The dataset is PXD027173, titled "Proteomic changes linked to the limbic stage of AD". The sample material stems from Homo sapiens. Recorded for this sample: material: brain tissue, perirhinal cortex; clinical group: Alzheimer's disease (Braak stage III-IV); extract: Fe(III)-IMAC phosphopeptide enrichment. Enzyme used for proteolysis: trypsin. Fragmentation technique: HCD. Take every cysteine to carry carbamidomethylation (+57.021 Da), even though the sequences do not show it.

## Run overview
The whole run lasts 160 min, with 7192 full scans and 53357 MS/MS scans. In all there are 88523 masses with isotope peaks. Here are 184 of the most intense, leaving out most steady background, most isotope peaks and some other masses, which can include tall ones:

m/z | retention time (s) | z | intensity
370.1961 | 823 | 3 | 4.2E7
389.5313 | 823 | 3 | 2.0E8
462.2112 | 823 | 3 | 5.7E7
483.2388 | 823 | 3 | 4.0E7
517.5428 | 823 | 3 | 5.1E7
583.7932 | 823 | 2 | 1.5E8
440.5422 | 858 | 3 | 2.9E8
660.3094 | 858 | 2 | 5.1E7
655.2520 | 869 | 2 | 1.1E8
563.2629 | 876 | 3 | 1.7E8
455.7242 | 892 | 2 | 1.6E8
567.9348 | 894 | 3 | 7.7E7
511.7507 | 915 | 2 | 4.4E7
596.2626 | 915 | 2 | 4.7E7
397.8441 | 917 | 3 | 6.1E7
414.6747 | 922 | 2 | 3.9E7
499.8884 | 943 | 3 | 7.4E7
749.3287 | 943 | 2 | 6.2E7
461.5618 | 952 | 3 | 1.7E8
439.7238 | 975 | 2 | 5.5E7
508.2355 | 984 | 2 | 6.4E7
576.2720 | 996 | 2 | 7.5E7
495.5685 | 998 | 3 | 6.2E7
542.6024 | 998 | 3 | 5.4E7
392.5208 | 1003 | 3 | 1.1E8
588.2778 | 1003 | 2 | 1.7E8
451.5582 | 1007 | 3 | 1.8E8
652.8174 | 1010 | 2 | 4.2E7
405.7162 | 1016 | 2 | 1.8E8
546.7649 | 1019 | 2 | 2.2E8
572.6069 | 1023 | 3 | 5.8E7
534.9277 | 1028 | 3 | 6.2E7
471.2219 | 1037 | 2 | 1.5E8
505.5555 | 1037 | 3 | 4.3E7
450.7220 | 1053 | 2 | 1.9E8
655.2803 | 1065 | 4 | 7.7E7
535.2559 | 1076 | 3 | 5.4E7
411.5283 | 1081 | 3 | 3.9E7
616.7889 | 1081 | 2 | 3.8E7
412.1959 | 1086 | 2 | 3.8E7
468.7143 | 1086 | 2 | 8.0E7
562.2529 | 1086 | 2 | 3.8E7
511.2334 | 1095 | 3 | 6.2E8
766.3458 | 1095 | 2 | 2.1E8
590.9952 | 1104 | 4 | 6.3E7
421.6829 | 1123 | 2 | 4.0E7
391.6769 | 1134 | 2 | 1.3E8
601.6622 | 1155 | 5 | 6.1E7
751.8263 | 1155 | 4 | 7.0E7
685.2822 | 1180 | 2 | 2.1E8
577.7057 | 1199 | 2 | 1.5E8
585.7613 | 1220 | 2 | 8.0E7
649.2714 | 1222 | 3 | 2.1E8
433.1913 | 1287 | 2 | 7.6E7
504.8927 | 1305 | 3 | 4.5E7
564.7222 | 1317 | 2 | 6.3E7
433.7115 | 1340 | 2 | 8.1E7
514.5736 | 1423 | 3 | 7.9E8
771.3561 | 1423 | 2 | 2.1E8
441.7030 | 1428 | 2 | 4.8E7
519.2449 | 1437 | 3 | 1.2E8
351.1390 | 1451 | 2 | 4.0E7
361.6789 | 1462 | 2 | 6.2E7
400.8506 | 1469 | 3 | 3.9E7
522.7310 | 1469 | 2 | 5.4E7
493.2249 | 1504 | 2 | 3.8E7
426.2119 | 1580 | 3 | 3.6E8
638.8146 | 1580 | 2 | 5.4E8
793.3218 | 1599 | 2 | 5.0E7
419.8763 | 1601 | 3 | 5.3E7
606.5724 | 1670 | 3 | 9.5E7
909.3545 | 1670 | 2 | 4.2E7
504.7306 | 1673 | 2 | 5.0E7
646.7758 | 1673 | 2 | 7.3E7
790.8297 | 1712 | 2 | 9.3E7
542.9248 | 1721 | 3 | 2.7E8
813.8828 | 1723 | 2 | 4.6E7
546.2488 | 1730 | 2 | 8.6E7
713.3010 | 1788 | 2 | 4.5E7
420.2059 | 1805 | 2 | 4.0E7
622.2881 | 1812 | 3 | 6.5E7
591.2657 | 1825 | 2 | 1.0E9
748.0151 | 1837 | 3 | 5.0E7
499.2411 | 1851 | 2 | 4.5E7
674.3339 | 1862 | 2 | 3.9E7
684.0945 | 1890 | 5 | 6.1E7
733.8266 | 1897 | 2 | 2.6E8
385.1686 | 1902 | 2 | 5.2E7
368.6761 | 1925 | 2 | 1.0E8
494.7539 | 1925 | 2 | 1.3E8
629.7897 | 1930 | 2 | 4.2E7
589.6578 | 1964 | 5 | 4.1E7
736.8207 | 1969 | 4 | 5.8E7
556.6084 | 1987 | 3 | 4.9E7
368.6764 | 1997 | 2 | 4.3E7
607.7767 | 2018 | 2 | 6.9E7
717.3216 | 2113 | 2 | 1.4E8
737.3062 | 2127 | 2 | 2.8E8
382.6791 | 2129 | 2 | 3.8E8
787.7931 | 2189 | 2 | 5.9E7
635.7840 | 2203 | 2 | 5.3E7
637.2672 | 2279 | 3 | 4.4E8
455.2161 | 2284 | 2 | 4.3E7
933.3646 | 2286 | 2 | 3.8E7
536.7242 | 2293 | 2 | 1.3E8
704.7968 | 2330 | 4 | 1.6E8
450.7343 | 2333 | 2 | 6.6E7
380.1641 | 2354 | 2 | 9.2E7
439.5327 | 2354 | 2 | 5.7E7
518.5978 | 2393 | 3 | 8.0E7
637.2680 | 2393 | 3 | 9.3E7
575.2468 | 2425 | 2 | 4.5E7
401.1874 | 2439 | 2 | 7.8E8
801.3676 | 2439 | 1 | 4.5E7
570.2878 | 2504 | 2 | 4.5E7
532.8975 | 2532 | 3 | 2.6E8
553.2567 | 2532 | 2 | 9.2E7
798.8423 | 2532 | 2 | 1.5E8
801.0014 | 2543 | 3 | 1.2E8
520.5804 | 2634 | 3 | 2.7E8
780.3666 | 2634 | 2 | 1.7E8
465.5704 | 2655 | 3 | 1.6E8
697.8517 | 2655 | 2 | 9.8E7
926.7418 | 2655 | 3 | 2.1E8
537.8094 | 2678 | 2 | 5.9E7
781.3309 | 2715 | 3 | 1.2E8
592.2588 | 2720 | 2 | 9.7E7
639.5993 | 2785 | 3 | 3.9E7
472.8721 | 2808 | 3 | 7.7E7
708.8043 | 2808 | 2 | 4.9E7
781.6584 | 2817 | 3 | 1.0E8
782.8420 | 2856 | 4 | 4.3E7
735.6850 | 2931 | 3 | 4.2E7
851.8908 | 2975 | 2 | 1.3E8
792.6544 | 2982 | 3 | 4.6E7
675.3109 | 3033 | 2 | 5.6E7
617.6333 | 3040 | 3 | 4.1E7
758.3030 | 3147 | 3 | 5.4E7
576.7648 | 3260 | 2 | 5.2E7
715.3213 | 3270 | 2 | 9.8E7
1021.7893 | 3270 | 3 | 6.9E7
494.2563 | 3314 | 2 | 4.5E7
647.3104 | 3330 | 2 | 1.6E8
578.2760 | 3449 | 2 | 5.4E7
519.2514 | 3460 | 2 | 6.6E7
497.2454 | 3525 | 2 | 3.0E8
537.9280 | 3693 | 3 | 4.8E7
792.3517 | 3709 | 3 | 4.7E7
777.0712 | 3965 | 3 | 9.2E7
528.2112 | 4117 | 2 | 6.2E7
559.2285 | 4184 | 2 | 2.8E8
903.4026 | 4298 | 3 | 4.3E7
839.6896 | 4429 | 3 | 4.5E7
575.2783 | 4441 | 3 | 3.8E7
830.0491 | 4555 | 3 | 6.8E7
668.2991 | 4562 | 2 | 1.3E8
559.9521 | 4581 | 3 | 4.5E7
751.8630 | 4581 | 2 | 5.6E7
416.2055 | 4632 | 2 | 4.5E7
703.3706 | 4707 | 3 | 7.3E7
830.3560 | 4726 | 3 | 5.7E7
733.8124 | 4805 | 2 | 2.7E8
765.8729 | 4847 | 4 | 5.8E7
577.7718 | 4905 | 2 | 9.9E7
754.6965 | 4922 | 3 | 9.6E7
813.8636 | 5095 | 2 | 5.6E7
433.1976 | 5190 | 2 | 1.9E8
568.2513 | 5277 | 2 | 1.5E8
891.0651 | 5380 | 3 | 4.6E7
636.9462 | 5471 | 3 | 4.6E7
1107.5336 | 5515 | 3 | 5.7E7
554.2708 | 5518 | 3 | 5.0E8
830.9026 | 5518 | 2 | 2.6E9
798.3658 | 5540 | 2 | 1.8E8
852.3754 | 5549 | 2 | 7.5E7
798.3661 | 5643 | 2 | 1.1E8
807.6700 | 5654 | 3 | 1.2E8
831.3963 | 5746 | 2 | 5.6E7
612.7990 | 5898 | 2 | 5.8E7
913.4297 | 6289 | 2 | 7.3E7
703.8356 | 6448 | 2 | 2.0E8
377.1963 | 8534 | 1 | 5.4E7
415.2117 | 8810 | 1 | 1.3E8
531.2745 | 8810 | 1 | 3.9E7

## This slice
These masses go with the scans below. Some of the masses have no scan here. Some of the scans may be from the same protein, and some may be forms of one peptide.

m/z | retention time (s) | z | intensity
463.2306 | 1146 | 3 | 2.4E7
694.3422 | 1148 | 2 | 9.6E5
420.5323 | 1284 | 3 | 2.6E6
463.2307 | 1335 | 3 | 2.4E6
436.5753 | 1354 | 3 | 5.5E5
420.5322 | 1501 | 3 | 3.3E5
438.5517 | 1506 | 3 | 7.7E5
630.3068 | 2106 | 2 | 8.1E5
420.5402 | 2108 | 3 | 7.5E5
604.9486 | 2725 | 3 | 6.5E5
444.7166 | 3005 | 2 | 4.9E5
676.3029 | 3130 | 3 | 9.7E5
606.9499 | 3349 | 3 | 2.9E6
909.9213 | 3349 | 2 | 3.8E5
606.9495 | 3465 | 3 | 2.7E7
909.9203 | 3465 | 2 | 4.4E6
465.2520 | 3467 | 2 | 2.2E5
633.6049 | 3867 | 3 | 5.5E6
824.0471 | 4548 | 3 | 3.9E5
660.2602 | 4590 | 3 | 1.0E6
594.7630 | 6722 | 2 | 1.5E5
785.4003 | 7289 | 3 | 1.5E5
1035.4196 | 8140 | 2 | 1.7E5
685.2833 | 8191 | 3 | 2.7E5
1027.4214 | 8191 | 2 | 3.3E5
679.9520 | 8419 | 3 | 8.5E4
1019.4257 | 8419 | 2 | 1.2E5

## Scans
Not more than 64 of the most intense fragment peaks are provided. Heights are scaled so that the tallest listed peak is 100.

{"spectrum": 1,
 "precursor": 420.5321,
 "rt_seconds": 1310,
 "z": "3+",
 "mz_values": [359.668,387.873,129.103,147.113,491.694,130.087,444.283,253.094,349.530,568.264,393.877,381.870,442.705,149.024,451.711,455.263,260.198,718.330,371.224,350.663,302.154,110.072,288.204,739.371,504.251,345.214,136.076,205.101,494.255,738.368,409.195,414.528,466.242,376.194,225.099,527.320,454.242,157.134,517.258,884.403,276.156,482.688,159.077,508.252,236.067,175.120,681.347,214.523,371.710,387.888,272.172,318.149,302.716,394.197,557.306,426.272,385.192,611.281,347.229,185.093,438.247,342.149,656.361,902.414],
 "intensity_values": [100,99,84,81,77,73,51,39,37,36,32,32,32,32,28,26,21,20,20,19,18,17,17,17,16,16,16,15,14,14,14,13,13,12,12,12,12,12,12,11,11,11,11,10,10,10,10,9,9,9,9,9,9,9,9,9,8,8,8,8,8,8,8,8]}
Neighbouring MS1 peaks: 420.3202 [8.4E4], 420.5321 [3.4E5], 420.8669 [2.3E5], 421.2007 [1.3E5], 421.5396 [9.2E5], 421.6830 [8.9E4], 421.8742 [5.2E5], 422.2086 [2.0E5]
Candidate: DHRPET(+79.97)PSIK, probability 99%
Interpreted peaks: 147.11 is y1, 260.20 is y2, 347.23 is y3, 444.28 is y4, 504.25 is y8++, 253.09 is b2, 409.20 is b3, 205.10 is b3++, 318.15 is b5++, 129.10 is y1-H2O, 130.09 is y1-NH3, 426.27 is y4-H2O, 527.32 is y5-H3PO4, 656.36 is y6-H3PO4, 455.26 is y8-H3PO4++, 718.33 is b6-H3PO4, 359.67 is b6-H3PO4++, 902.41 is b8-H3PO4, 451.71 is b8-H3PO4++, 491.69 is b8-H2O++, 508.25 is b9-H3PO4++, 225.10 is a2, 387.87 is p-H3PO4+++, 414.53 is p-H2O+++, 185.09 is int. PS, 110.07 is Imm-H

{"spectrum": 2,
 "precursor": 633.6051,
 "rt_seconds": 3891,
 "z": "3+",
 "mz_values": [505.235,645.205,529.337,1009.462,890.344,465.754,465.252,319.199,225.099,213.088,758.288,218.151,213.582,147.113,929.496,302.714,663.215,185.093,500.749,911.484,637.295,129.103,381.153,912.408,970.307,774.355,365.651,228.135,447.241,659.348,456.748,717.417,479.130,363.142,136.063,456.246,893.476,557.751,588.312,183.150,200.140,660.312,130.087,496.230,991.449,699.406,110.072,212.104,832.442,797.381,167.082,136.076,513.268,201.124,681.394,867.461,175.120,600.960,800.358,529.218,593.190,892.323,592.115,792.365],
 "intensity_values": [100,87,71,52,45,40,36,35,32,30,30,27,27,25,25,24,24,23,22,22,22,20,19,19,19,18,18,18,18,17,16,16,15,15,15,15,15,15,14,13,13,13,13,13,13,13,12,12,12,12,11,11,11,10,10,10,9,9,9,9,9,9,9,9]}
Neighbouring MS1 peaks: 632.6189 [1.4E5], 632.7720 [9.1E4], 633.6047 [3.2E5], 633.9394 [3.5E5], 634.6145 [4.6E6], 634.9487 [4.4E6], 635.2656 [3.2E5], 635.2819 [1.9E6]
Candidate: SHSS(+79.97)PSLNPDTS(+79.97)PITAK, probability 65% / SHS(+79.97)SPSLNPDTS(+79.97)PITAK, probability 20% / SHSS(+79.97)PSLNPDT(+79.97)SPITAK, probability 10%
The doubt is over which residue is modified.
Interpreted peaks (top candidate): 147.11 is y1, 218.15 is y2, 319.20 is y3, 529.34 is y5, 797.38 is y7, 912.41 is y8, 1009.46 is y9, 505.24 is y9++, 225.10 is b2, 479.13 is b4, 663.22 is b6, 890.34 is b8, 129.10 is y1-H2O, 130.09 is y1-NH3, 200.14 is y2-H2O, 201.12 is y2-NH3, 699.41 is y7-H3PO4, 911.48 is y9-H3PO4, 991.45 is y9-H2O, 456.25 is y9-H3PO4++, 496.23 is y9-H2O++, 513.27 is y10-H3PO4++, 381.15 is b4-H3PO4, 645.21 is b6-H2O, 758.29 is b7-H2O, 792.37 is b8-H3PO4, 167.08 is int. PS-H2O, 185.09 is int. PS, 212.10 is int. NP, 213.09 is int. PD, 228.14 is int. LN, 110.07 is Imm-H, 456.75 is y9-H3PO4++ iso1

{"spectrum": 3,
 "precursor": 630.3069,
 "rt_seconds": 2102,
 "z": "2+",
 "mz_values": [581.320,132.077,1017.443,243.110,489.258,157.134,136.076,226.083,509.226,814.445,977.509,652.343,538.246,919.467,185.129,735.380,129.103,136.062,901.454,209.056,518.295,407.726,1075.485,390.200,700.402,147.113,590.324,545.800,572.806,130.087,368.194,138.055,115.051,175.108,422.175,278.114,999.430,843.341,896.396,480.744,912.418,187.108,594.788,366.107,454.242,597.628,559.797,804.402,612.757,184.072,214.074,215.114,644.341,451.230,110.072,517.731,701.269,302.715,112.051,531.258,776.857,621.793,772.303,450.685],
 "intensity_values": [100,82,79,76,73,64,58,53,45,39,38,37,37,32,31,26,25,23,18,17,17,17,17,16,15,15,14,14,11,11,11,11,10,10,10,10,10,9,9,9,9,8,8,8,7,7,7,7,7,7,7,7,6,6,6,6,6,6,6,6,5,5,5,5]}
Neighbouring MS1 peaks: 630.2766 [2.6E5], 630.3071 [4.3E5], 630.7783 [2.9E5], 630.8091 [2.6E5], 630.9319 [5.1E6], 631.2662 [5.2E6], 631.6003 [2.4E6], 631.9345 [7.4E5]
Candidate: ALYNS(+79.97)IKNEK, probability 99%
Interpreted peaks: 147.11 is y1, 390.20 is y3, 518.30 is y4, 912.42 is y7, 1075.49 is y8, 538.25 is y8++, 594.79 is y9++, 185.13 is b2, 129.10 is y1-H2O, 130.09 is y1-NH3, 700.40 is y6-H3PO4, 814.45 is y7-H3PO4, 407.73 is y7-H3PO4++, 977.51 is y8-H3PO4, 489.26 is y8-H3PO4++, 545.80 is y9-H3PO4++, 531.26 is b5-H3PO4, 644.34 is b6-H3PO4, 157.13 is a2, 581.32 is p-H3PO4++, 621.79 is p-NH3++, 278.11 is int. YN, 136.08 is Imm-Y

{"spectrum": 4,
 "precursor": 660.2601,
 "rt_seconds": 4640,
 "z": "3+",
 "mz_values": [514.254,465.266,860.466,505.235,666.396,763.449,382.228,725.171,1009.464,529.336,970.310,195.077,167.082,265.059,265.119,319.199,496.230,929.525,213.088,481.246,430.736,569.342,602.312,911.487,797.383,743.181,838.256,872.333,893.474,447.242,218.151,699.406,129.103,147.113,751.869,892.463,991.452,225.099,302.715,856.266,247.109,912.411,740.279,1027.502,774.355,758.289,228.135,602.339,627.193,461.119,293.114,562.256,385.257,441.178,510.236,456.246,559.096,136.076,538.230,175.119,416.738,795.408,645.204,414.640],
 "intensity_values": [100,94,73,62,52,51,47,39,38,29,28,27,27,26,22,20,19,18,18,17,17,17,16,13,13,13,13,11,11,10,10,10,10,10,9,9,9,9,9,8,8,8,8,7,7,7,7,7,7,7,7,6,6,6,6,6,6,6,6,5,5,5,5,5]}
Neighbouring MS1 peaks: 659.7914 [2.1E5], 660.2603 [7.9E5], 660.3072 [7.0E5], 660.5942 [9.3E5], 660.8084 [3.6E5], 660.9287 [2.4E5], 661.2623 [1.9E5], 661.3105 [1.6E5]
Candidate: SHS(+79.97)S(+79.97)PSLNPDTS(+79.97)PITAK, probability 70% / SHS(+79.97)S(+79.97)PSLNPDT(+79.97)SPITAK, probability 15% / S(+79.97)HSS(+79.97)PSLNPDTS(+79.97)PITAK, probability 5%
The doubt is over which residue is modified.
Interpreted peaks (top candidate): 147.11 is y1, 218.15 is y2, 319.20 is y3, 529.34 is y5, 797.38 is y7, 912.41 is y8, 1009.46 is y9, 505.24 is y9++, 562.26 is y10++, 225.10 is b2, 559.10 is b4, 743.18 is b6, 856.27 is b7, 970.31 is b8, 129.10 is y1-H2O, 699.41 is y7-H3PO4, 911.49 is y9-H3PO4, 991.45 is y9-H2O, 456.25 is y9-H3PO4++, 496.23 is y9-H2O++, 461.12 is b4-H3PO4, 645.20 is b6-H3PO4, 725.17 is b6-H2O, 758.29 is b7-H3PO4, 838.26 is b7-H2O, 872.33 is b8-H3PO4

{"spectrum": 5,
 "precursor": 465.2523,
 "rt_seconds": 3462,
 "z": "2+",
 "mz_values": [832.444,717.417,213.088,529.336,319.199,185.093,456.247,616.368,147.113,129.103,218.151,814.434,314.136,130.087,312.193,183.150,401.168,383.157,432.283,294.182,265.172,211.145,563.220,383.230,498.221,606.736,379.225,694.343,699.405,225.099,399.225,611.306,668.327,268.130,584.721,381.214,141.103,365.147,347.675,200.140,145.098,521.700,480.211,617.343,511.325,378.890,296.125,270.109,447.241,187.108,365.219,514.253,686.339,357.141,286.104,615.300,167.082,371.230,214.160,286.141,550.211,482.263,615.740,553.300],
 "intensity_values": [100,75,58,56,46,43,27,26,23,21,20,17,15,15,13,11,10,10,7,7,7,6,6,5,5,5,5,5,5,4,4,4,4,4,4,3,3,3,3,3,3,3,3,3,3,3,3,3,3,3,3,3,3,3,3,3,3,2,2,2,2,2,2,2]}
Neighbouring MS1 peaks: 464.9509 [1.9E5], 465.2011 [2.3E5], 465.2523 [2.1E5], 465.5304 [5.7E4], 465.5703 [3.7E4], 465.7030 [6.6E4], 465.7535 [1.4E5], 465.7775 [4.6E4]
Candidate: PDTSPITAK, probability 99%
Interpreted peaks: 147.11 is y1, 218.15 is y2, 319.20 is y3, 432.28 is y4, 529.34 is y5, 265.17 is y5++, 616.37 is y6, 717.42 is y7, 832.44 is y8, 213.09 is b2, 314.14 is b3, 401.17 is b4, 498.22 is b5, 611.31 is b6, 129.10 is y1-H2O, 130.09 is y1-NH3, 200.14 is y2-H2O, 511.33 is y5-H2O, 699.41 is y7-H2O, 814.43 is y8-H2O, 296.13 is b3-H2O, 383.16 is b4-H2O, 480.21 is b5-H2O, 694.34 is b7-H2O, 185.09 is a2, 286.14 is a3, 456.25 is p-H2O++, 183.15 is int. PI-CO, 211.15 is int. PI, 294.18 is int. PIT-H2O, 312.19 is int. PIT, 383.23 is int. PITA, 399.23 is int. TSPI

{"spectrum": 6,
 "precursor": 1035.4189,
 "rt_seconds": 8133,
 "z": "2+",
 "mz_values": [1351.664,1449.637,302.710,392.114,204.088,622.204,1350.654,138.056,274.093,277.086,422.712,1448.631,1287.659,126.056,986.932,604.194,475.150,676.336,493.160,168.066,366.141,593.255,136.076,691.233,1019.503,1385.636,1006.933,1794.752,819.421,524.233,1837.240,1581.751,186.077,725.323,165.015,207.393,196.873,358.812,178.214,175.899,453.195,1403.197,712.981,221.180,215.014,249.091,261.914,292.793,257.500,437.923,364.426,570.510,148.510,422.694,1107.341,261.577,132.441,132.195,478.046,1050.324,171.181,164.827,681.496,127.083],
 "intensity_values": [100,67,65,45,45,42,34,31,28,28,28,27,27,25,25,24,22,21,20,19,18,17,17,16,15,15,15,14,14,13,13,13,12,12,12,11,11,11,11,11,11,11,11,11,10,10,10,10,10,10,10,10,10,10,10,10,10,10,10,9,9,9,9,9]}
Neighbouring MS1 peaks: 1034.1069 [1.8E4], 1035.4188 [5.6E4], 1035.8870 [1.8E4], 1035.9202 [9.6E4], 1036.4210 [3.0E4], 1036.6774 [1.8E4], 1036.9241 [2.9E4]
Candidate: M(+15.99)EDTEPFSAELLS(+79.97)AMM(+15.99)R, probability 50% / M(+15.99)EDTEPFSAELLS(+79.97)AM(+15.99)MR, probability 45%
The doubt is over which residue is modified.
Interpreted peaks (top candidate): 453.20 is y3, 524.23 is y4, 691.23 is y5, 1448.63 is y12, 277.09 is b2, 392.11 is b3, 493.16 is b4, 622.20 is b5, 593.26 is y5-H3PO4, 819.42 is y7-H3PO4, 1019.50 is y9-H3PO4, 1350.65 is y12-H3PO4, 475.15 is b4-H2O, 604.19 is b5-H2O, 249.09 is a2

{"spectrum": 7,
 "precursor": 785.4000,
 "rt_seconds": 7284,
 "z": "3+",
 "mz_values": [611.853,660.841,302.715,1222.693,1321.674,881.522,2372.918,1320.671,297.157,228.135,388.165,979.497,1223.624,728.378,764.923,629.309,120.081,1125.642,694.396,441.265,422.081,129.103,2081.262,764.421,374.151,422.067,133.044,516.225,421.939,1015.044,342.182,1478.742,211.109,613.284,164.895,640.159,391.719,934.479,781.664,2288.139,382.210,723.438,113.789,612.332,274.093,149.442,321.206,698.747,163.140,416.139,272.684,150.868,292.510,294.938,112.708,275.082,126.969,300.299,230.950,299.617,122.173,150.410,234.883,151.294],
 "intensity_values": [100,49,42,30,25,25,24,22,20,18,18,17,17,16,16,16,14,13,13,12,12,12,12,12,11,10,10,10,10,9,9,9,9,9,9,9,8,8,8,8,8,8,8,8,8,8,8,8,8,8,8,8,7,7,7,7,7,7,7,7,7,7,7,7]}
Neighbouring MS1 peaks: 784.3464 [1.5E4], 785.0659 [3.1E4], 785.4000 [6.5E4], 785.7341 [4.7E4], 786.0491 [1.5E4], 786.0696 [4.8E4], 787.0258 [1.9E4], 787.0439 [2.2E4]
Candidate: INCVAAVFSAPPFPAAIGS(+79.97)QKK as its M+1 isotope, probability 90%
Interpreted peaks: 979.50 is y9, 1223.62 is y11, 1320.67 is y12, 660.84 is y12++, 1478.74 is y14, 228.14 is b2, 388.17 is b3, 629.31 is b6, 728.38 is b7, 129.10 is y1-H2O, 881.52 is y9-H3PO4, 441.27 is y9-H3PO4++, 1125.64 is y11-H3PO4, 1222.69 is y12-H3PO4, 611.85 is y12-H3PO4++, 764.42 is y15-H3PO4++, 211.11 is b2-NH3, 275.08 is int. NC, 342.18 is int. PPF, 374.15 is int. NCV, 120.08 is Imm-F, 133.04 is Imm-C(cam), 764.92 is y15-H3PO4++ iso1, 1321.67 is y12 iso1

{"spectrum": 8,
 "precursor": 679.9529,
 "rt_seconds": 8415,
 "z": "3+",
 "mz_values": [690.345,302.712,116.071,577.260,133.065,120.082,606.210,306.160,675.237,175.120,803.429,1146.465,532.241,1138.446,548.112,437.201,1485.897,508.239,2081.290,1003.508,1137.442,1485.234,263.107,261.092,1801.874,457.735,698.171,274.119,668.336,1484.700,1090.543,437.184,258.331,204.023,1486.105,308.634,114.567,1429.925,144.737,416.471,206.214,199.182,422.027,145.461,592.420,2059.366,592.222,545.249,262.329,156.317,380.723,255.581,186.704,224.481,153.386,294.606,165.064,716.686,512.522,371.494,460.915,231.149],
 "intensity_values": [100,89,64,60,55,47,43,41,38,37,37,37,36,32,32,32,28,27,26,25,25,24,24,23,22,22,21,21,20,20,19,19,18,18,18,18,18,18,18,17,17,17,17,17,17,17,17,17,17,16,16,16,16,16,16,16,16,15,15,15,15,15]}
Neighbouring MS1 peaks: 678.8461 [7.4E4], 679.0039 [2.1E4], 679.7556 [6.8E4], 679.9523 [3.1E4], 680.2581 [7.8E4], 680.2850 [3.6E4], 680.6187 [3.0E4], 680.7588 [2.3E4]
Candidate: MEDTEPFSAELLS(+79.97)AMMR, probability 99%
Interpreted peaks: 175.12 is y1, 306.16 is y2, 437.20 is y3, 508.24 is y4, 675.24 is y5, 261.09 is b2, 606.21 is b5, 1137.44 is b10, 577.26 is y5-H3PO4, 690.35 is y6-H3PO4, 803.43 is y7-H3PO4, 1003.51 is y9-H3PO4, 1090.54 is y10-H3PO4, 532.24 is int. PFSAE, 120.08 is Imm-F, 1138.45 is b10 iso1

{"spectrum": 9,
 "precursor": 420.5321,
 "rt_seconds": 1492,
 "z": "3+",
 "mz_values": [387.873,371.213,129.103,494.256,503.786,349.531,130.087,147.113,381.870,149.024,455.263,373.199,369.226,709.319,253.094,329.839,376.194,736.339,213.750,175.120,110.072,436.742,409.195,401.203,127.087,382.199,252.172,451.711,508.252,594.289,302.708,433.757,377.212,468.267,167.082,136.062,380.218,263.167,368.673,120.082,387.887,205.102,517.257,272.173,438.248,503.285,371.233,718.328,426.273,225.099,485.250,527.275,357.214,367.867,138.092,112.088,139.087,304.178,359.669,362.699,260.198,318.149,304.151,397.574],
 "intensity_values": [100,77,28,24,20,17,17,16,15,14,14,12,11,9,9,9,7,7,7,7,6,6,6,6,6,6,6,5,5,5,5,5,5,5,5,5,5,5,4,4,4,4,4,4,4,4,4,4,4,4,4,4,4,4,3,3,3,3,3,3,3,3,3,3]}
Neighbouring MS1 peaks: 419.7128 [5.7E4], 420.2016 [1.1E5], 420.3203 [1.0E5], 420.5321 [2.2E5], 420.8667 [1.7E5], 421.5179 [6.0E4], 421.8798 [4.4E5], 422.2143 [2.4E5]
The same precursor as scan 1, but 3 min later. A modification may sit on another residue here, which would move the fragments between the two sites. Recurring here: scan 1's b2, b3, b3++, b5++, y1 and y2.
Candidate: DHRPETPS(+79.97)IK, probability 75% / DHRPET(+79.97)PSIK, probability 25%
The doubt is over which residue is modified.
Interpreted peaks (top candidate): 147.11 is y1, 260.20 is y2, 253.09 is b2, 409.20 is b3, 205.10 is b3++, 318.15 is b5++, 736.34 is b6, 368.67 is b6++, 129.10 is y1-H2O, 130.09 is y1-NH3, 426.27 is y4-H3PO4, 377.21 is y7-H3PO4++, 455.26 is y8-H3PO4++, 718.33 is b6-H2O, 359.67 is b6-H2O++, 451.71 is b8-H3PO4++, 508.25 is b9-H3PO4++, 225.10 is a2, 387.87 is p-H3PO4+++, 110.07 is Imm-H, 112.09 is Imm-R-NH3

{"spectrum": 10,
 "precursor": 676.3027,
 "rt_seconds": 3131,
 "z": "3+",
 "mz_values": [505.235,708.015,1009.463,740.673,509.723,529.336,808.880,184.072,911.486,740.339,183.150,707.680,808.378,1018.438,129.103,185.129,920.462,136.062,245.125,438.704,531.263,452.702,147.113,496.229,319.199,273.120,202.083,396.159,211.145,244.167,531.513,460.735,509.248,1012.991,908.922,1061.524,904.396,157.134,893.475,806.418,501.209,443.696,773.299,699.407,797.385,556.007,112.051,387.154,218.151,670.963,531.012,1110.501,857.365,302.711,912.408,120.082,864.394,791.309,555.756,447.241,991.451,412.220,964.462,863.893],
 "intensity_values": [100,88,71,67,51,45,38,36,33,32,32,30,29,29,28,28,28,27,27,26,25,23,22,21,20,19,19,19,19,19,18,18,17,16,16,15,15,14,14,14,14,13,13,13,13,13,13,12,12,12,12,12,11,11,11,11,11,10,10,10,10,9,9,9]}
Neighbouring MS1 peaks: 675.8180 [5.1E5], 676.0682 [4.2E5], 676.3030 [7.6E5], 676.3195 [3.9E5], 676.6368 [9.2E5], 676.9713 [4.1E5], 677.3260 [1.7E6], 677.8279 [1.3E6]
Against scan 5, this peptide measures about 1097.40 Da heavier. The peaks in common include scan 5's y1, y2, y3 and y5.
Candidate: KSHSS(+79.97)PSLNPDTS(+79.97)PITAK, probability 55% / KS(+79.97)HSSPSLNPDTS(+79.97)PITAK, probability 15% / KSHS(+79.97)SPSLNPDTS(+79.97)PITAK, probability 15% / KSHSS(+79.97)PSLNPDT(+79.97)SPITAK, probability 5%
The doubt is over which residue is modified.
Interpreted peaks (top candidate): 147.11 is y1, 218.15 is y2, 319.20 is y3, 529.34 is y5, 797.39 is y7, 912.41 is y8, 1009.46 is y9, 505.24 is y9++, 791.31 is b7, 396.16 is b7++, 904.40 is b8, 452.70 is b8++, 1018.44 is b9, 509.72 is b9++, 129.10 is y1-H2O, 699.41 is y7-H3PO4, 911.49 is y9-H3PO4, 991.45 is y9-H2O, 496.23 is y9-H2O++, 509.25 is b5-H3PO4, 773.30 is b7-H2O, 387.15 is b7-H2O++, 806.42 is b8-H3PO4, 443.70 is b8-H2O++, 920.46 is b9-H3PO4, 460.74 is b9-H3PO4++, 501.21 is b9-NH3++, 183.15 is int. PI-CO, 211.15 is int. PI, 412.22 is int. PSLN

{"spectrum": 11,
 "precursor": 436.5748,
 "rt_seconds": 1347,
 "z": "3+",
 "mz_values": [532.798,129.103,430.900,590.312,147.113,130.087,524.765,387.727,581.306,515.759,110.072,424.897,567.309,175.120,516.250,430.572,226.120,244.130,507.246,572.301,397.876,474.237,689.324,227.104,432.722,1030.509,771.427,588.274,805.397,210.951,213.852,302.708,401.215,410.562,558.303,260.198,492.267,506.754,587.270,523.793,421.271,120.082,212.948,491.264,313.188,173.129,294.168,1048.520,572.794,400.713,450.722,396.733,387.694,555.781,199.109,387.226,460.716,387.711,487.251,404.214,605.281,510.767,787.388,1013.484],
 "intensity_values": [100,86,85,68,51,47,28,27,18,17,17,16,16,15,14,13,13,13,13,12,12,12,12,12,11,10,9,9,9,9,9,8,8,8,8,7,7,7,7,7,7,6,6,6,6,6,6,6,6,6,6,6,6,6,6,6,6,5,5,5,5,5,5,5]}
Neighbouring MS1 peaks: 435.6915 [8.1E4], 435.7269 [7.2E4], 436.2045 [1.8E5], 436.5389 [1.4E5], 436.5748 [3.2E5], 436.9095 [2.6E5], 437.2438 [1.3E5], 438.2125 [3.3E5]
Candidate: KDHRPETPSIK, probability 99%
Interpreted peaks: 147.11 is y1, 260.20 is y2, 771.43 is y7, 532.80 is y9++, 590.31 is y10++, 244.13 is b2, 432.72 is b7++, 1048.52 is b9, 524.77 is b9++, 581.31 is b10++, 129.10 is y1-H2O, 130.09 is y1-NH3, 523.79 is y9-H2O++, 226.12 is b2-H2O, 227.10 is b2-NH3, 1030.51 is b9-H2O, 515.76 is b9-H2O++, 516.25 is b9-NH3++, 572.30 is b10-H2O++, 572.79 is b10-NH3++, 430.57 is p-H2O+++, 430.90 is p-NH3+++, 199.11 is int. TP, 294.17 is int. HR, 110.07 is Imm-H

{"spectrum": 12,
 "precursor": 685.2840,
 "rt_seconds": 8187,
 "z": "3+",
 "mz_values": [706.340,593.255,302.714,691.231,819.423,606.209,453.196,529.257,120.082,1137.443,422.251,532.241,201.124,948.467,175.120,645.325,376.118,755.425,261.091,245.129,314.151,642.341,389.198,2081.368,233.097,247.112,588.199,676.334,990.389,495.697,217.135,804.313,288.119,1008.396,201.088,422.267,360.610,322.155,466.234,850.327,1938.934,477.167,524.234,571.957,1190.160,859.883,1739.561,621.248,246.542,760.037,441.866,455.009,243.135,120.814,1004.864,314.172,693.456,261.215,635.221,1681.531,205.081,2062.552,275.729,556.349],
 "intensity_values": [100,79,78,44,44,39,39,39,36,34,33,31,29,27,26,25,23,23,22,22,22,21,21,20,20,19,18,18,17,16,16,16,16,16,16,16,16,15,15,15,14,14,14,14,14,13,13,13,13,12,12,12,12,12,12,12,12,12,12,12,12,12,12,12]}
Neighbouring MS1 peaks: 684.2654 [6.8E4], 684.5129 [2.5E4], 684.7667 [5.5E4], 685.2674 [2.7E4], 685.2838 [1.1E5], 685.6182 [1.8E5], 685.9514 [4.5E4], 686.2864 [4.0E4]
Compared with scan 8, this peptide measures about 15.99 Da heavier. The peaks in common include scan 8's b2, b5, b10 and y1. Shifted by that mass: scan 8's y2 to 322.16, y3 to 453.20, y4 to 524.23, y5 to 691.23.
Candidate: MEDTEPFSAELLS(+79.97)AMM(+15.99)R, probability 95%
Interpreted peaks: 175.12 is y1, 322.16 is y2, 453.20 is y3, 524.23 is y4, 691.23 is y5, 804.31 is y6, 261.09 is b2, 376.12 is b3, 477.17 is b4, 606.21 is b5, 850.33 is b7, 1008.40 is b9, 1137.44 is b10, 389.20 is y3-CH4SO, 593.26 is y5-H3PO4, 706.34 is y6-H3PO4, 819.42 is y7-H3PO4, 948.47 is y8-H3PO4, 588.20 is b5-H2O, 990.39 is b9-H2O, 233.10 is a2, 201.09 is int. AE, 217.14 is int. PF-CO, 243.14 is int. EL, 245.13 is int. PF, 288.12 is int. SAE, 314.17 is int. AEL, 532.24 is int. PFSAE, 645.33 is int. PFSAEL, 120.08 is Imm-F

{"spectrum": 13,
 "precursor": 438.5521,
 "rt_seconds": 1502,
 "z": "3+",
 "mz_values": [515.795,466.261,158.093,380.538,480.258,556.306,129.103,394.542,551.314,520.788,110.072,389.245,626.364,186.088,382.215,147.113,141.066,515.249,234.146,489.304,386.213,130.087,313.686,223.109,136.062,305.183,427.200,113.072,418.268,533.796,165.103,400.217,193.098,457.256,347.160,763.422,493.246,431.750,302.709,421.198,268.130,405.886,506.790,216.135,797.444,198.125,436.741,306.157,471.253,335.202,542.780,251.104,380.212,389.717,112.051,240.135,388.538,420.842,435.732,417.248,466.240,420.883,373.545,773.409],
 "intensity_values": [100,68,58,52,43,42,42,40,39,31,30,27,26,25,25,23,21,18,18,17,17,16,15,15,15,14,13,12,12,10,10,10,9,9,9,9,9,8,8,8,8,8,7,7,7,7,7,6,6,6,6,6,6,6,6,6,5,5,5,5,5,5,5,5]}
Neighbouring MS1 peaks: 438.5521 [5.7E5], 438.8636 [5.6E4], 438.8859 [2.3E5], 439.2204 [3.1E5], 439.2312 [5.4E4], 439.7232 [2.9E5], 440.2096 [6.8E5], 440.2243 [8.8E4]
Candidate: NAVS(+79.97)VHHALASK, probability 99%
Interpreted peaks: 147.11 is y1, 234.15 is y2, 305.18 is y3, 418.27 is y4, 489.30 is y5, 626.36 is y6, 313.69 is y6++, 763.42 is y7, 382.22 is y7++, 431.75 is y8++, 515.25 is y9++, 186.09 is b2, 129.10 is y1-H2O, 130.09 is y1-NH3, 216.14 is y2-H2O, 466.26 is y9-H3PO4++, 515.80 is y10-H3PO4++, 551.31 is y11-H3PO4++, 268.13 is b3-NH3, 158.09 is a2, 110.07 is Imm-H

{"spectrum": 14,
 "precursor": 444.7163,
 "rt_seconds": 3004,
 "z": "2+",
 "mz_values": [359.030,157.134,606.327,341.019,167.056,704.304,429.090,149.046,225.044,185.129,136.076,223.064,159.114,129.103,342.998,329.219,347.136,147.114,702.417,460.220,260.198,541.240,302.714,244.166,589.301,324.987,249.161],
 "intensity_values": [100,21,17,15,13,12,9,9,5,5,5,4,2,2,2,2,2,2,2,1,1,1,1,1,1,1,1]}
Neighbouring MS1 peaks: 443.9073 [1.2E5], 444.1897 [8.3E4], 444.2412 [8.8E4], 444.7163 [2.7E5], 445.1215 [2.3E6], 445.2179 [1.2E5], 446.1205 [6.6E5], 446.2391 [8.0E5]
Compared with scan 3, this peptide measures about 371.18 Da lighter. The peaks in common include scan 3's b2 and y1. Shifted by that mass: that scan's y7 to 541.24 (y4 here), y8 to 704.30 (y5 here).
Candidate: ALYNS(+79.97)IK, probability 99%
Interpreted peaks: 147.11 is y1, 260.20 is y2, 541.24 is y4, 704.30 is y5, 185.13 is b2, 129.10 is y1-H2O, 329.22 is y3-H3PO4, 606.33 is y5-H3PO4, 157.13 is a2, 136.08 is Imm-Y

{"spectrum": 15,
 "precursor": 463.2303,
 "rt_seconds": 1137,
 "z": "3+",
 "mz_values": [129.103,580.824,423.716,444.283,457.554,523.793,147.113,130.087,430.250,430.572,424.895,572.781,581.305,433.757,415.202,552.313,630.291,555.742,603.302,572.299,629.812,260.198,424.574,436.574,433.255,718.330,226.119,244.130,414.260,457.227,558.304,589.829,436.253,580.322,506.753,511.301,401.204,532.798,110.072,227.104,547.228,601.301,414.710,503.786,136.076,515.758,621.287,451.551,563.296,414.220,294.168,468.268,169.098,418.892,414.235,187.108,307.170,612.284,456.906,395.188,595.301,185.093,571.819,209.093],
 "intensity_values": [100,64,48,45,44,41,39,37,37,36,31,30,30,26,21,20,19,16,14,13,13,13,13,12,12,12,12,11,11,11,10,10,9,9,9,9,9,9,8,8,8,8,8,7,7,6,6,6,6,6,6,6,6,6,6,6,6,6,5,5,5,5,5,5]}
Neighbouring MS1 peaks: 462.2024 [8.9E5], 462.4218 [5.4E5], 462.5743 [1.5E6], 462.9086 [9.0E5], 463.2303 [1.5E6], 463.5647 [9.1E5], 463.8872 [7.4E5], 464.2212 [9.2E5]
Against scan 11, this peptide measures about 79.97 Da heavier. Recurring here: scan 11's b2, y1 and y2. Shifted by that mass, divided by the ion's charge: that scan's b10++ to 621.29, y9++ to 572.78, y10++ to 630.29.
Candidate: KDHRPET(+79.97)PSIK, probability 99%
Interpreted peaks: 147.11 is y1, 260.20 is y2, 444.28 is y4, 572.78 is y9++, 630.29 is y10++, 244.13 is b2, 621.29 is b10++, 129.10 is y1-H2O, 130.09 is y1-NH3, 523.79 is y9-H3PO4++, 581.31 is y10-H3PO4++, 226.12 is b2-H2O, 227.10 is b2-NH3, 423.72 is b7-H3PO4++, 515.76 is b9-H3PO4++, 555.74 is b9-H2O++, 572.30 is b10-H3PO4++, 612.28 is b10-H2O++, 430.57 is p-H3PO4+++, 457.23 is p-H2O+++, 457.55 is p-NH3+++, 185.09 is int. PS, 294.17 is int. HR, 110.07 is Imm-H

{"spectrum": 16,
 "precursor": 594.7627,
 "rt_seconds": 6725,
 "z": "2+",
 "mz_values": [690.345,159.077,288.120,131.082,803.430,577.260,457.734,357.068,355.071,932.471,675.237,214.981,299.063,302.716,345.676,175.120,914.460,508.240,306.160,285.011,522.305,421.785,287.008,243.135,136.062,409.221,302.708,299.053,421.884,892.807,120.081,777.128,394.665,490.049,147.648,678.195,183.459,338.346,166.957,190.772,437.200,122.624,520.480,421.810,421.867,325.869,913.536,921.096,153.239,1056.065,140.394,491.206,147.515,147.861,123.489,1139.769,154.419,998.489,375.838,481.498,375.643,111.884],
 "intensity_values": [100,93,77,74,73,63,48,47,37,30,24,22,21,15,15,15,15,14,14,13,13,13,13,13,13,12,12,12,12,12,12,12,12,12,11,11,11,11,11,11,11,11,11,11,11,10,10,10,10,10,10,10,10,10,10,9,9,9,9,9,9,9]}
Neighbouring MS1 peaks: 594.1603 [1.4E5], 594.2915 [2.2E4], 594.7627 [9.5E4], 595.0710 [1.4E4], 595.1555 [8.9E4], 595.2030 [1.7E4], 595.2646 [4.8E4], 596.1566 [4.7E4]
Compared with scan 8, this peptide measures about 849.33 Da lighter. Shared peaks include that scan's y1, y2, y3, y4 and y5. Shifted by that mass: scan 8's b10 to 288.12 (b3 here).
Candidate: SAELLS(+79.97)AMMR, probability 99%
Interpreted peaks: 175.12 is y1, 306.16 is y2, 437.20 is y3, 508.24 is y4, 675.24 is y5, 394.67 is y6++, 159.08 is b2, 288.12 is b3, 577.26 is y5-H3PO4, 690.35 is y6-H3PO4, 345.68 is y6-H3PO4++, 803.43 is y7-H3PO4, 932.47 is y8-H3PO4, 131.08 is a2, 243.14 is int. EL

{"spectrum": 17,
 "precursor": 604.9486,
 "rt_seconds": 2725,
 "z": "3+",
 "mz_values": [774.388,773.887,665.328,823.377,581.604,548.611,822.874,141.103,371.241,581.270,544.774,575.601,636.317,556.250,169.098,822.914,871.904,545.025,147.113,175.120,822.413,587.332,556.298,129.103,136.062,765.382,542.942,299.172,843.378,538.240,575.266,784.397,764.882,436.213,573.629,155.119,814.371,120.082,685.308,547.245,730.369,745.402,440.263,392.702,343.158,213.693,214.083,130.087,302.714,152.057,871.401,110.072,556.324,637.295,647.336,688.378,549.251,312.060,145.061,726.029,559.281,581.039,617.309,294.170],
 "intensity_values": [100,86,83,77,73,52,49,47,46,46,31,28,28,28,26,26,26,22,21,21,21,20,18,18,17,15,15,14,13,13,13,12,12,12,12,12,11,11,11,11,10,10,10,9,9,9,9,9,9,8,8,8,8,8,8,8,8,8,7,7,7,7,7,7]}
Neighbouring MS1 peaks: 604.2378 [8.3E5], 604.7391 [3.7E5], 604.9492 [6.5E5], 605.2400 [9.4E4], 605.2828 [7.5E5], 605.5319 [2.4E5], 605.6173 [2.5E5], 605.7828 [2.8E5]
Candidate: APSERPGTSSGTFS(+79.97)PVR, probability 99%
Interpreted peaks: 175.12 is y1, 371.24 is y3, 538.24 is y4, 685.31 is y5, 343.16 is y5++, 843.38 is y7, 822.87 is y15++, 871.40 is y16++, 581.27 is y16+++, 169.10 is b2, 440.26 is y4-H3PO4, 587.33 is y5-H3PO4, 294.17 is y5-H3PO4++, 688.38 is y6-H3PO4, 745.40 is y7-H3PO4, 730.37 is y14-H3PO4++, 773.89 is y15-H3PO4++, 822.41 is y16-H3PO4++, 141.10 is a2, 120.08 is Imm-F, 581.60 is y16+++ iso1, 774.39 is y15-H3PO4++ iso1, 822.91 is y16-H3PO4++ iso1, 823.38 is y15++ iso1

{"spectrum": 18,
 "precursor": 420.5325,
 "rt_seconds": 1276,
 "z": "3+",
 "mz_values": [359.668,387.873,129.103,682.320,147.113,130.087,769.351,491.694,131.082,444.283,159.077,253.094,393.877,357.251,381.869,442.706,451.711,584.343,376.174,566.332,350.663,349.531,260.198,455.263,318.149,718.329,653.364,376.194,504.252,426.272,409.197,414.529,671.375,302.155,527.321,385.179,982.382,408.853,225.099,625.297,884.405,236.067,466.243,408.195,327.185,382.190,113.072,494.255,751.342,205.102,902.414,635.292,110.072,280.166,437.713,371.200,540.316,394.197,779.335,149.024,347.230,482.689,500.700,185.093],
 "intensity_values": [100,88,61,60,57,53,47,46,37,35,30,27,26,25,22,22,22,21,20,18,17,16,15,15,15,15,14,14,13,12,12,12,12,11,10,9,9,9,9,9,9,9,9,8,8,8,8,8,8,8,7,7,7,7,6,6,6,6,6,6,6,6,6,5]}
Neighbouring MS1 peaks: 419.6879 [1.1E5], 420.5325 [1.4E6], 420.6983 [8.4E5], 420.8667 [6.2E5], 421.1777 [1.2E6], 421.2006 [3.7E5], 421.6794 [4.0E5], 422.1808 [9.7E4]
The same precursor as scan 1. Recurring here: scan 1's b3, b3++, b5++, y1, y2, y3, y4 and y8++.
Candidate: DHRPET(+79.97)PSIK, probability 99%
Interpreted peaks: 147.11 is y1, 260.20 is y2, 347.23 is y3, 444.28 is y4, 625.30 is y5, 504.25 is y8++, 382.19 is y9+++, 253.09 is b2, 409.20 is b3, 205.10 is b3++, 635.29 is b5, 318.15 is b5++, 500.70 is b8++, 129.10 is y1-H2O, 130.09 is y1-NH3, 426.27 is y4-H2O, 527.32 is y5-H3PO4, 455.26 is y8-H3PO4++, 718.33 is b6-H3PO4, 359.67 is b6-H3PO4++, 408.20 is b7-H3PO4++, 902.41 is b8-H3PO4, 982.38 is b8-H2O, 451.71 is b8-H3PO4++, 491.69 is b8-H2O++, 225.10 is a2, 387.87 is p-H3PO4+++, 414.53 is p-H2O+++, 185.09 is int. PS, 110.07 is Imm-H

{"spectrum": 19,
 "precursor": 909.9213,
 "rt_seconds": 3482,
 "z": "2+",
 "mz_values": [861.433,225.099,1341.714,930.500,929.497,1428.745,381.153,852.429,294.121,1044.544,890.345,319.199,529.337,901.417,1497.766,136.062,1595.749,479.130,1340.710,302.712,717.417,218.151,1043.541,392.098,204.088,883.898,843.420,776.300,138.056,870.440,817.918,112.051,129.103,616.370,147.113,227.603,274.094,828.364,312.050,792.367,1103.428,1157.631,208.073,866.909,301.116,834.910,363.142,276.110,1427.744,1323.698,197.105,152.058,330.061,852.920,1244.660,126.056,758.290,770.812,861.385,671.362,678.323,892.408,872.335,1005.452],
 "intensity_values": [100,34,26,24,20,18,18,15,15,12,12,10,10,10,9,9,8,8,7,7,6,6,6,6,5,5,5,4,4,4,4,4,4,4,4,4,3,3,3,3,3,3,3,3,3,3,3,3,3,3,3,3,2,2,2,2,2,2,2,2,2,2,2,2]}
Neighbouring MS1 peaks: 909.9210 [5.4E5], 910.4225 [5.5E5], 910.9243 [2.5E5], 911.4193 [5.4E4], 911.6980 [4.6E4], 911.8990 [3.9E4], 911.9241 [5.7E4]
Relative to scan 5, this peptide measures about 889.34 Da heavier. Shared peaks include that scan's y1, y2, y3, y5, y6 and y7.
Candidate: SHS(+79.97)SPSLNPDTSPITAK, probability 98%
Interpreted peaks: 147.11 is y1, 218.15 is y2, 319.20 is y3, 529.34 is y5, 616.37 is y6, 717.42 is y7, 929.50 is y9, 1043.54 is y10, 1340.71 is y13, 1427.74 is y14, 225.10 is b2, 392.10 is b3, 479.13 is b4, 776.30 is b7, 890.35 is b8, 129.10 is y1-H2O, 294.12 is b3-H3PO4, 381.15 is b4-H3PO4, 678.32 is b7-H3PO4, 758.29 is b7-H2O, 792.37 is b8-H3PO4, 872.34 is b8-H2O, 197.11 is a2, 930.50 is y9 iso1

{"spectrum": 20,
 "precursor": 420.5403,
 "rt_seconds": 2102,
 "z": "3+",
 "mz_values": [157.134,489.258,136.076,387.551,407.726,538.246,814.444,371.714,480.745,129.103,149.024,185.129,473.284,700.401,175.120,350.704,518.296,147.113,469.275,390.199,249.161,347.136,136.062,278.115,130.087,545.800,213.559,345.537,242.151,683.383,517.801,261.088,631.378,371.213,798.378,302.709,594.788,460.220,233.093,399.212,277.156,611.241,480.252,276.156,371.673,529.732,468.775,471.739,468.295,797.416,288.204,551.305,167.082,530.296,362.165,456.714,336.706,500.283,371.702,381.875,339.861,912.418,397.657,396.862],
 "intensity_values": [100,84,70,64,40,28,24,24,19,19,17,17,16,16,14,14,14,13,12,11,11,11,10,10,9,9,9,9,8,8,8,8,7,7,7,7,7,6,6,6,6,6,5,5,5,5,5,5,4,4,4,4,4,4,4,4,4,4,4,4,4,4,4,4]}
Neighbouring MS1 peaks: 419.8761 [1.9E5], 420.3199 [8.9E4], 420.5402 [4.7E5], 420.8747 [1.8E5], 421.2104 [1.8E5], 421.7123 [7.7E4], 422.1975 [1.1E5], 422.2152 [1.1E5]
Same neutral mass as scan 3, at another charge and at about the same time. Recurring here: scan 3's b2, y1, y3, y4, y7, y8++ and y9++.
Candidate: ALYNS(+79.97)IKNEK, probability 99%
Interpreted peaks: 147.11 is y1, 276.16 is y2, 390.20 is y3, 518.30 is y4, 631.38 is y5, 798.38 is y6, 912.42 is y7, 456.71 is y7++, 538.25 is y8++, 594.79 is y9++, 396.86 is y9+++, 185.13 is b2, 129.10 is y1-H2O, 130.09 is y1-NH3, 500.28 is y4-H2O, 700.40 is y6-H3PO4, 350.70 is y6-H3PO4++, 814.44 is y7-H3PO4, 407.73 is y7-H3PO4++, 489.26 is y8-H3PO4++, 529.73 is y8-NH3++, 545.80 is y9-H3PO4++, 157.13 is a2, 249.16 is int. LY-CO, 277.16 is int. LY, 278.12 is int. YN, 136.08 is Imm-Y

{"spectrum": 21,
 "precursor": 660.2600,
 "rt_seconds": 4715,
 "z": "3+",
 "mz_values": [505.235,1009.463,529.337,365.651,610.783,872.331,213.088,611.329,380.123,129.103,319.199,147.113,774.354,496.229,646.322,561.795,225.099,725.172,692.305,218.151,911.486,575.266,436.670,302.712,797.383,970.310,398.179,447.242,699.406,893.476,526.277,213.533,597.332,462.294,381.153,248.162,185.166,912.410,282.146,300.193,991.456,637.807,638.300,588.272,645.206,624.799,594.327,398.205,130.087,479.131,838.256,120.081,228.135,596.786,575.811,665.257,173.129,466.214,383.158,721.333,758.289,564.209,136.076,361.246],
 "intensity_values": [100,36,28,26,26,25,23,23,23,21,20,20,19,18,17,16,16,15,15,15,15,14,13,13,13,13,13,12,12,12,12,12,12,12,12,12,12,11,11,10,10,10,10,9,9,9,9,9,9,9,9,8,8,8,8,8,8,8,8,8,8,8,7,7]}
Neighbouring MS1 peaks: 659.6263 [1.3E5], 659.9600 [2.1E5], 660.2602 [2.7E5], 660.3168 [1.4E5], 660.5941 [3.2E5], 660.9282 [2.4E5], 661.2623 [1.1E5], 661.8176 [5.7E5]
Against scan 19, this peptide measures about 159.93 Da heavier. The peaks in common include that scan's b2, b4, y1, y2, y3 and y5.
Candidate: SHSS(+79.97)PS(+79.97)LNPDTS(+79.97)PITAK, probability 60% / SHS(+79.97)SPS(+79.97)LNPDTS(+79.97)PITAK, probability 20% / SHSS(+79.97)PS(+79.97)LNPDT(+79.97)SPITAK, probability 10%
The doubt is over which residue is modified.
Interpreted peaks (top candidate): 147.11 is y1, 218.15 is y2, 319.20 is y3, 529.34 is y5, 797.38 is y7, 912.41 is y8, 1009.46 is y9, 505.24 is y9++, 225.10 is b2, 479.13 is b4, 970.31 is b8, 129.10 is y1-H2O, 130.09 is y1-NH3, 699.41 is y7-H3PO4, 911.49 is y9-H3PO4, 991.46 is y9-H2O, 496.23 is y9-H2O++, 381.15 is b4-H3PO4, 645.21 is b6-H3PO4, 725.17 is b6-H2O, 758.29 is b7-H3PO4, 838.26 is b7-H2O, 872.33 is b8-H3PO4, 436.67 is b8-H3PO4++, 213.09 is int. PD, 228.14 is int. LN

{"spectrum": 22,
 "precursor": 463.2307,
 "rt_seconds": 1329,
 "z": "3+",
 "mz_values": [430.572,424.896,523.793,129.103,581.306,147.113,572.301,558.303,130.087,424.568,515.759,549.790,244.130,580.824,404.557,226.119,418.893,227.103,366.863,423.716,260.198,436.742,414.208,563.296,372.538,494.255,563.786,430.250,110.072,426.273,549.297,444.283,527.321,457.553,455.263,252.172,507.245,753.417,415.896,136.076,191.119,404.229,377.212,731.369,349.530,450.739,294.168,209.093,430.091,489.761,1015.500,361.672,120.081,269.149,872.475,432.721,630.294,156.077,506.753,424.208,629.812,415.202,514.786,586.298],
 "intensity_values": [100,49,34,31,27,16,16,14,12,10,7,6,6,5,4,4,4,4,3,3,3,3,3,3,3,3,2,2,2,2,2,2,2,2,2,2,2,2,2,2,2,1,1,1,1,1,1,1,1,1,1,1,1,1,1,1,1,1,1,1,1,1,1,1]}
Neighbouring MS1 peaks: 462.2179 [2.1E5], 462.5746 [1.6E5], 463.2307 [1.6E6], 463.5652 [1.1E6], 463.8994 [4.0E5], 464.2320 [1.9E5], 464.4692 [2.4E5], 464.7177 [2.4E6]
Same precursor as scan 15, but 3 min later. The peaks in common include scan 15's b2, y1, y2, y4 and y10++.
Candidate: KDHRPET(+79.97)PSIK, probability 98%
Interpreted peaks: 147.11 is y1, 260.20 is y2, 444.28 is y4, 630.29 is y10++, 244.13 is b2, 269.15 is b4++, 129.10 is y1-H2O, 130.09 is y1-NH3, 426.27 is y4-H2O, 527.32 is y5-H3PO4, 753.42 is y7-H3PO4, 377.21 is y7-H3PO4++, 455.26 is y8-H3PO4++, 523.79 is y9-H3PO4++, 581.31 is y10-H3PO4++, 226.12 is b2-H2O, 227.10 is b2-NH3, 423.72 is b7-H3PO4++, 515.76 is b9-H3PO4++, 572.30 is b10-H3PO4++, 430.57 is p-H3PO4+++, 457.55 is p-NH3+++, 294.17 is int. HR, 110.07 is Imm-H

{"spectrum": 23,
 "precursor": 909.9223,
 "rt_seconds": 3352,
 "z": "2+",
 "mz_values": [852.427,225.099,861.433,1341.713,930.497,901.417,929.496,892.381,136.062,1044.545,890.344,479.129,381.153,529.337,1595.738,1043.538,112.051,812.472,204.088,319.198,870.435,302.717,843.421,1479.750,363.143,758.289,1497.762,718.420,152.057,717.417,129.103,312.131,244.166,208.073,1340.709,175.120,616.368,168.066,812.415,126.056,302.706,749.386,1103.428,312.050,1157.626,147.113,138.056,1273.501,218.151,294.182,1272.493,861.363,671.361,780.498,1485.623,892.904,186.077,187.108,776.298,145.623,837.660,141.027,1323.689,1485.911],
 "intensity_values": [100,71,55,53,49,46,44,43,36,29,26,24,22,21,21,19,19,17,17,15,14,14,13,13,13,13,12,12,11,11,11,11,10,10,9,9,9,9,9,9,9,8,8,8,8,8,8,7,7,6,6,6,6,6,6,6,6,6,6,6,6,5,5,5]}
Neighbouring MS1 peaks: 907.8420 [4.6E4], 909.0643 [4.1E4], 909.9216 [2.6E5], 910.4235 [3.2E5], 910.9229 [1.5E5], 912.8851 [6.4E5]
The same precursor as scan 19, but 2 min earlier. A modification may sit on another residue here, which would move the fragments between the two sites. The peaks in common include scan 19's y2, y3, y5, y6, y7, y9, y10 and y13.
Candidate: SHSS(+79.97)PSLNPDTSPITAK, probability 98%
Interpreted peaks: 147.11 is y1, 218.15 is y2, 319.20 is y3, 529.34 is y5, 616.37 is y6, 717.42 is y7, 929.50 is y9, 1043.54 is y10, 1340.71 is y13, 225.10 is b2, 312.13 is b3, 479.13 is b4, 776.30 is b7, 890.34 is b8, 129.10 is y1-H2O, 1323.69 is y13-NH3, 381.15 is b4-H3PO4, 758.29 is b7-H2O, 1272.49 is b12-H2O, 930.50 is y9 iso1, 1273.50 is b12-H2O iso1

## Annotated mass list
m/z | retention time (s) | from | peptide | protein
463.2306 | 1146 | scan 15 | KDHRPET(+79.97)PSIK | PSD3
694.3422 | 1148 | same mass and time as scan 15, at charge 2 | KDHRPET(+79.97)PSIK | PSD3
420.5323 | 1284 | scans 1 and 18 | DHRPET(+79.97)PSIK | PSD3
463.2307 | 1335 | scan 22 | KDHRPET(+79.97)PSIK | PSD3
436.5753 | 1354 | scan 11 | KDHRPETPSIK | PSD3
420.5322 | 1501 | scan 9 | DHRPETPS(+79.97)IK (site uncertain) | PSD3
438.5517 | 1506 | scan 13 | NAVS(+79.97)VHHALASK | PSD3
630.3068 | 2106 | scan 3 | ALYNS(+79.97)IKNEK | PSD3
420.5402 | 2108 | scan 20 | ALYNS(+79.97)IKNEK | PSD3
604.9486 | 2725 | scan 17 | APSERPGTSSGTFS(+79.97)PVR | PSD3
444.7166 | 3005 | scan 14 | ALYNS(+79.97)IK | PSD3
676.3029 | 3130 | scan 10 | KSHSS(+79.97)PSLNPDTS(+79.97)PITAK (site uncertain) | PSD3
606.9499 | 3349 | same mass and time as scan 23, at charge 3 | SHSS(+79.97)PSLNPDTSPITAK | PSD3
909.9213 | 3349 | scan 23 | SHSS(+79.97)PSLNPDTSPITAK | PSD3
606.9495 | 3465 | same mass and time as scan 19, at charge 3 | SHS(+79.97)SPSLNPDTSPITAK | PSD3
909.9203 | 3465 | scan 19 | SHS(+79.97)SPSLNPDTSPITAK | PSD3
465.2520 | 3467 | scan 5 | PDTSPITAK | PSD3
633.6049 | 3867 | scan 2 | SHSS(+79.97)PSLNPDTS(+79.97)PITAK (site uncertain) | PSD3
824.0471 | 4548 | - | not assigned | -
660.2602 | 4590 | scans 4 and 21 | SHS(+79.97)S(+79.97)PSLNPDTS(+79.97)PITAK (site uncertain) | PSD3
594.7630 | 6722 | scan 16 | SAELLS(+79.97)AMMR | GNAO1
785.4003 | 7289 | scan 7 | INCVAAVFSAPPFPAAIGS(+79.97)QKK as its M+1 isotope | PSD3
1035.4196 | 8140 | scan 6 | M(+15.99)EDTEPFSAELLS(+79.97)AMM(+15.99)R (site uncertain) | GNAO1
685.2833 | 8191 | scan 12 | MEDTEPFSAELLS(+79.97)AMM(+15.99)R | GNAO1
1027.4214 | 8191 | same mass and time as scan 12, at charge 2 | MEDTEPFSAELLS(+79.97)AMM(+15.99)R | GNAO1
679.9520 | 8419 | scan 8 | MEDTEPFSAELLS(+79.97)AMMR | GNAO1
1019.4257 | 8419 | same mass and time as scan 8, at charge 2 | MEDTEPFSAELLS(+79.97)AMMR | GNAO1

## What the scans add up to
- Scans 1, 2, 3, 4, 5, 7, 9, 10, 11, 13, 14, 15, 17, 18, 19, 20, 21, 22 and 23: 10 peptides of PH and SEC7 domain-containing protein 3 (PSD3, Q9NYI0). These scans cover residues 367-383, 726-735, 844-855, 893-914, 1008-1025 and 1034-1044 of its 1048 residues.
- Scans 6, 8, 12 and 16: 2 peptides of Guanine nucleotide-binding protein G(o) subunit alpha (GNAO1, P09471). These scans cover residues 114-130 of its 354 residues.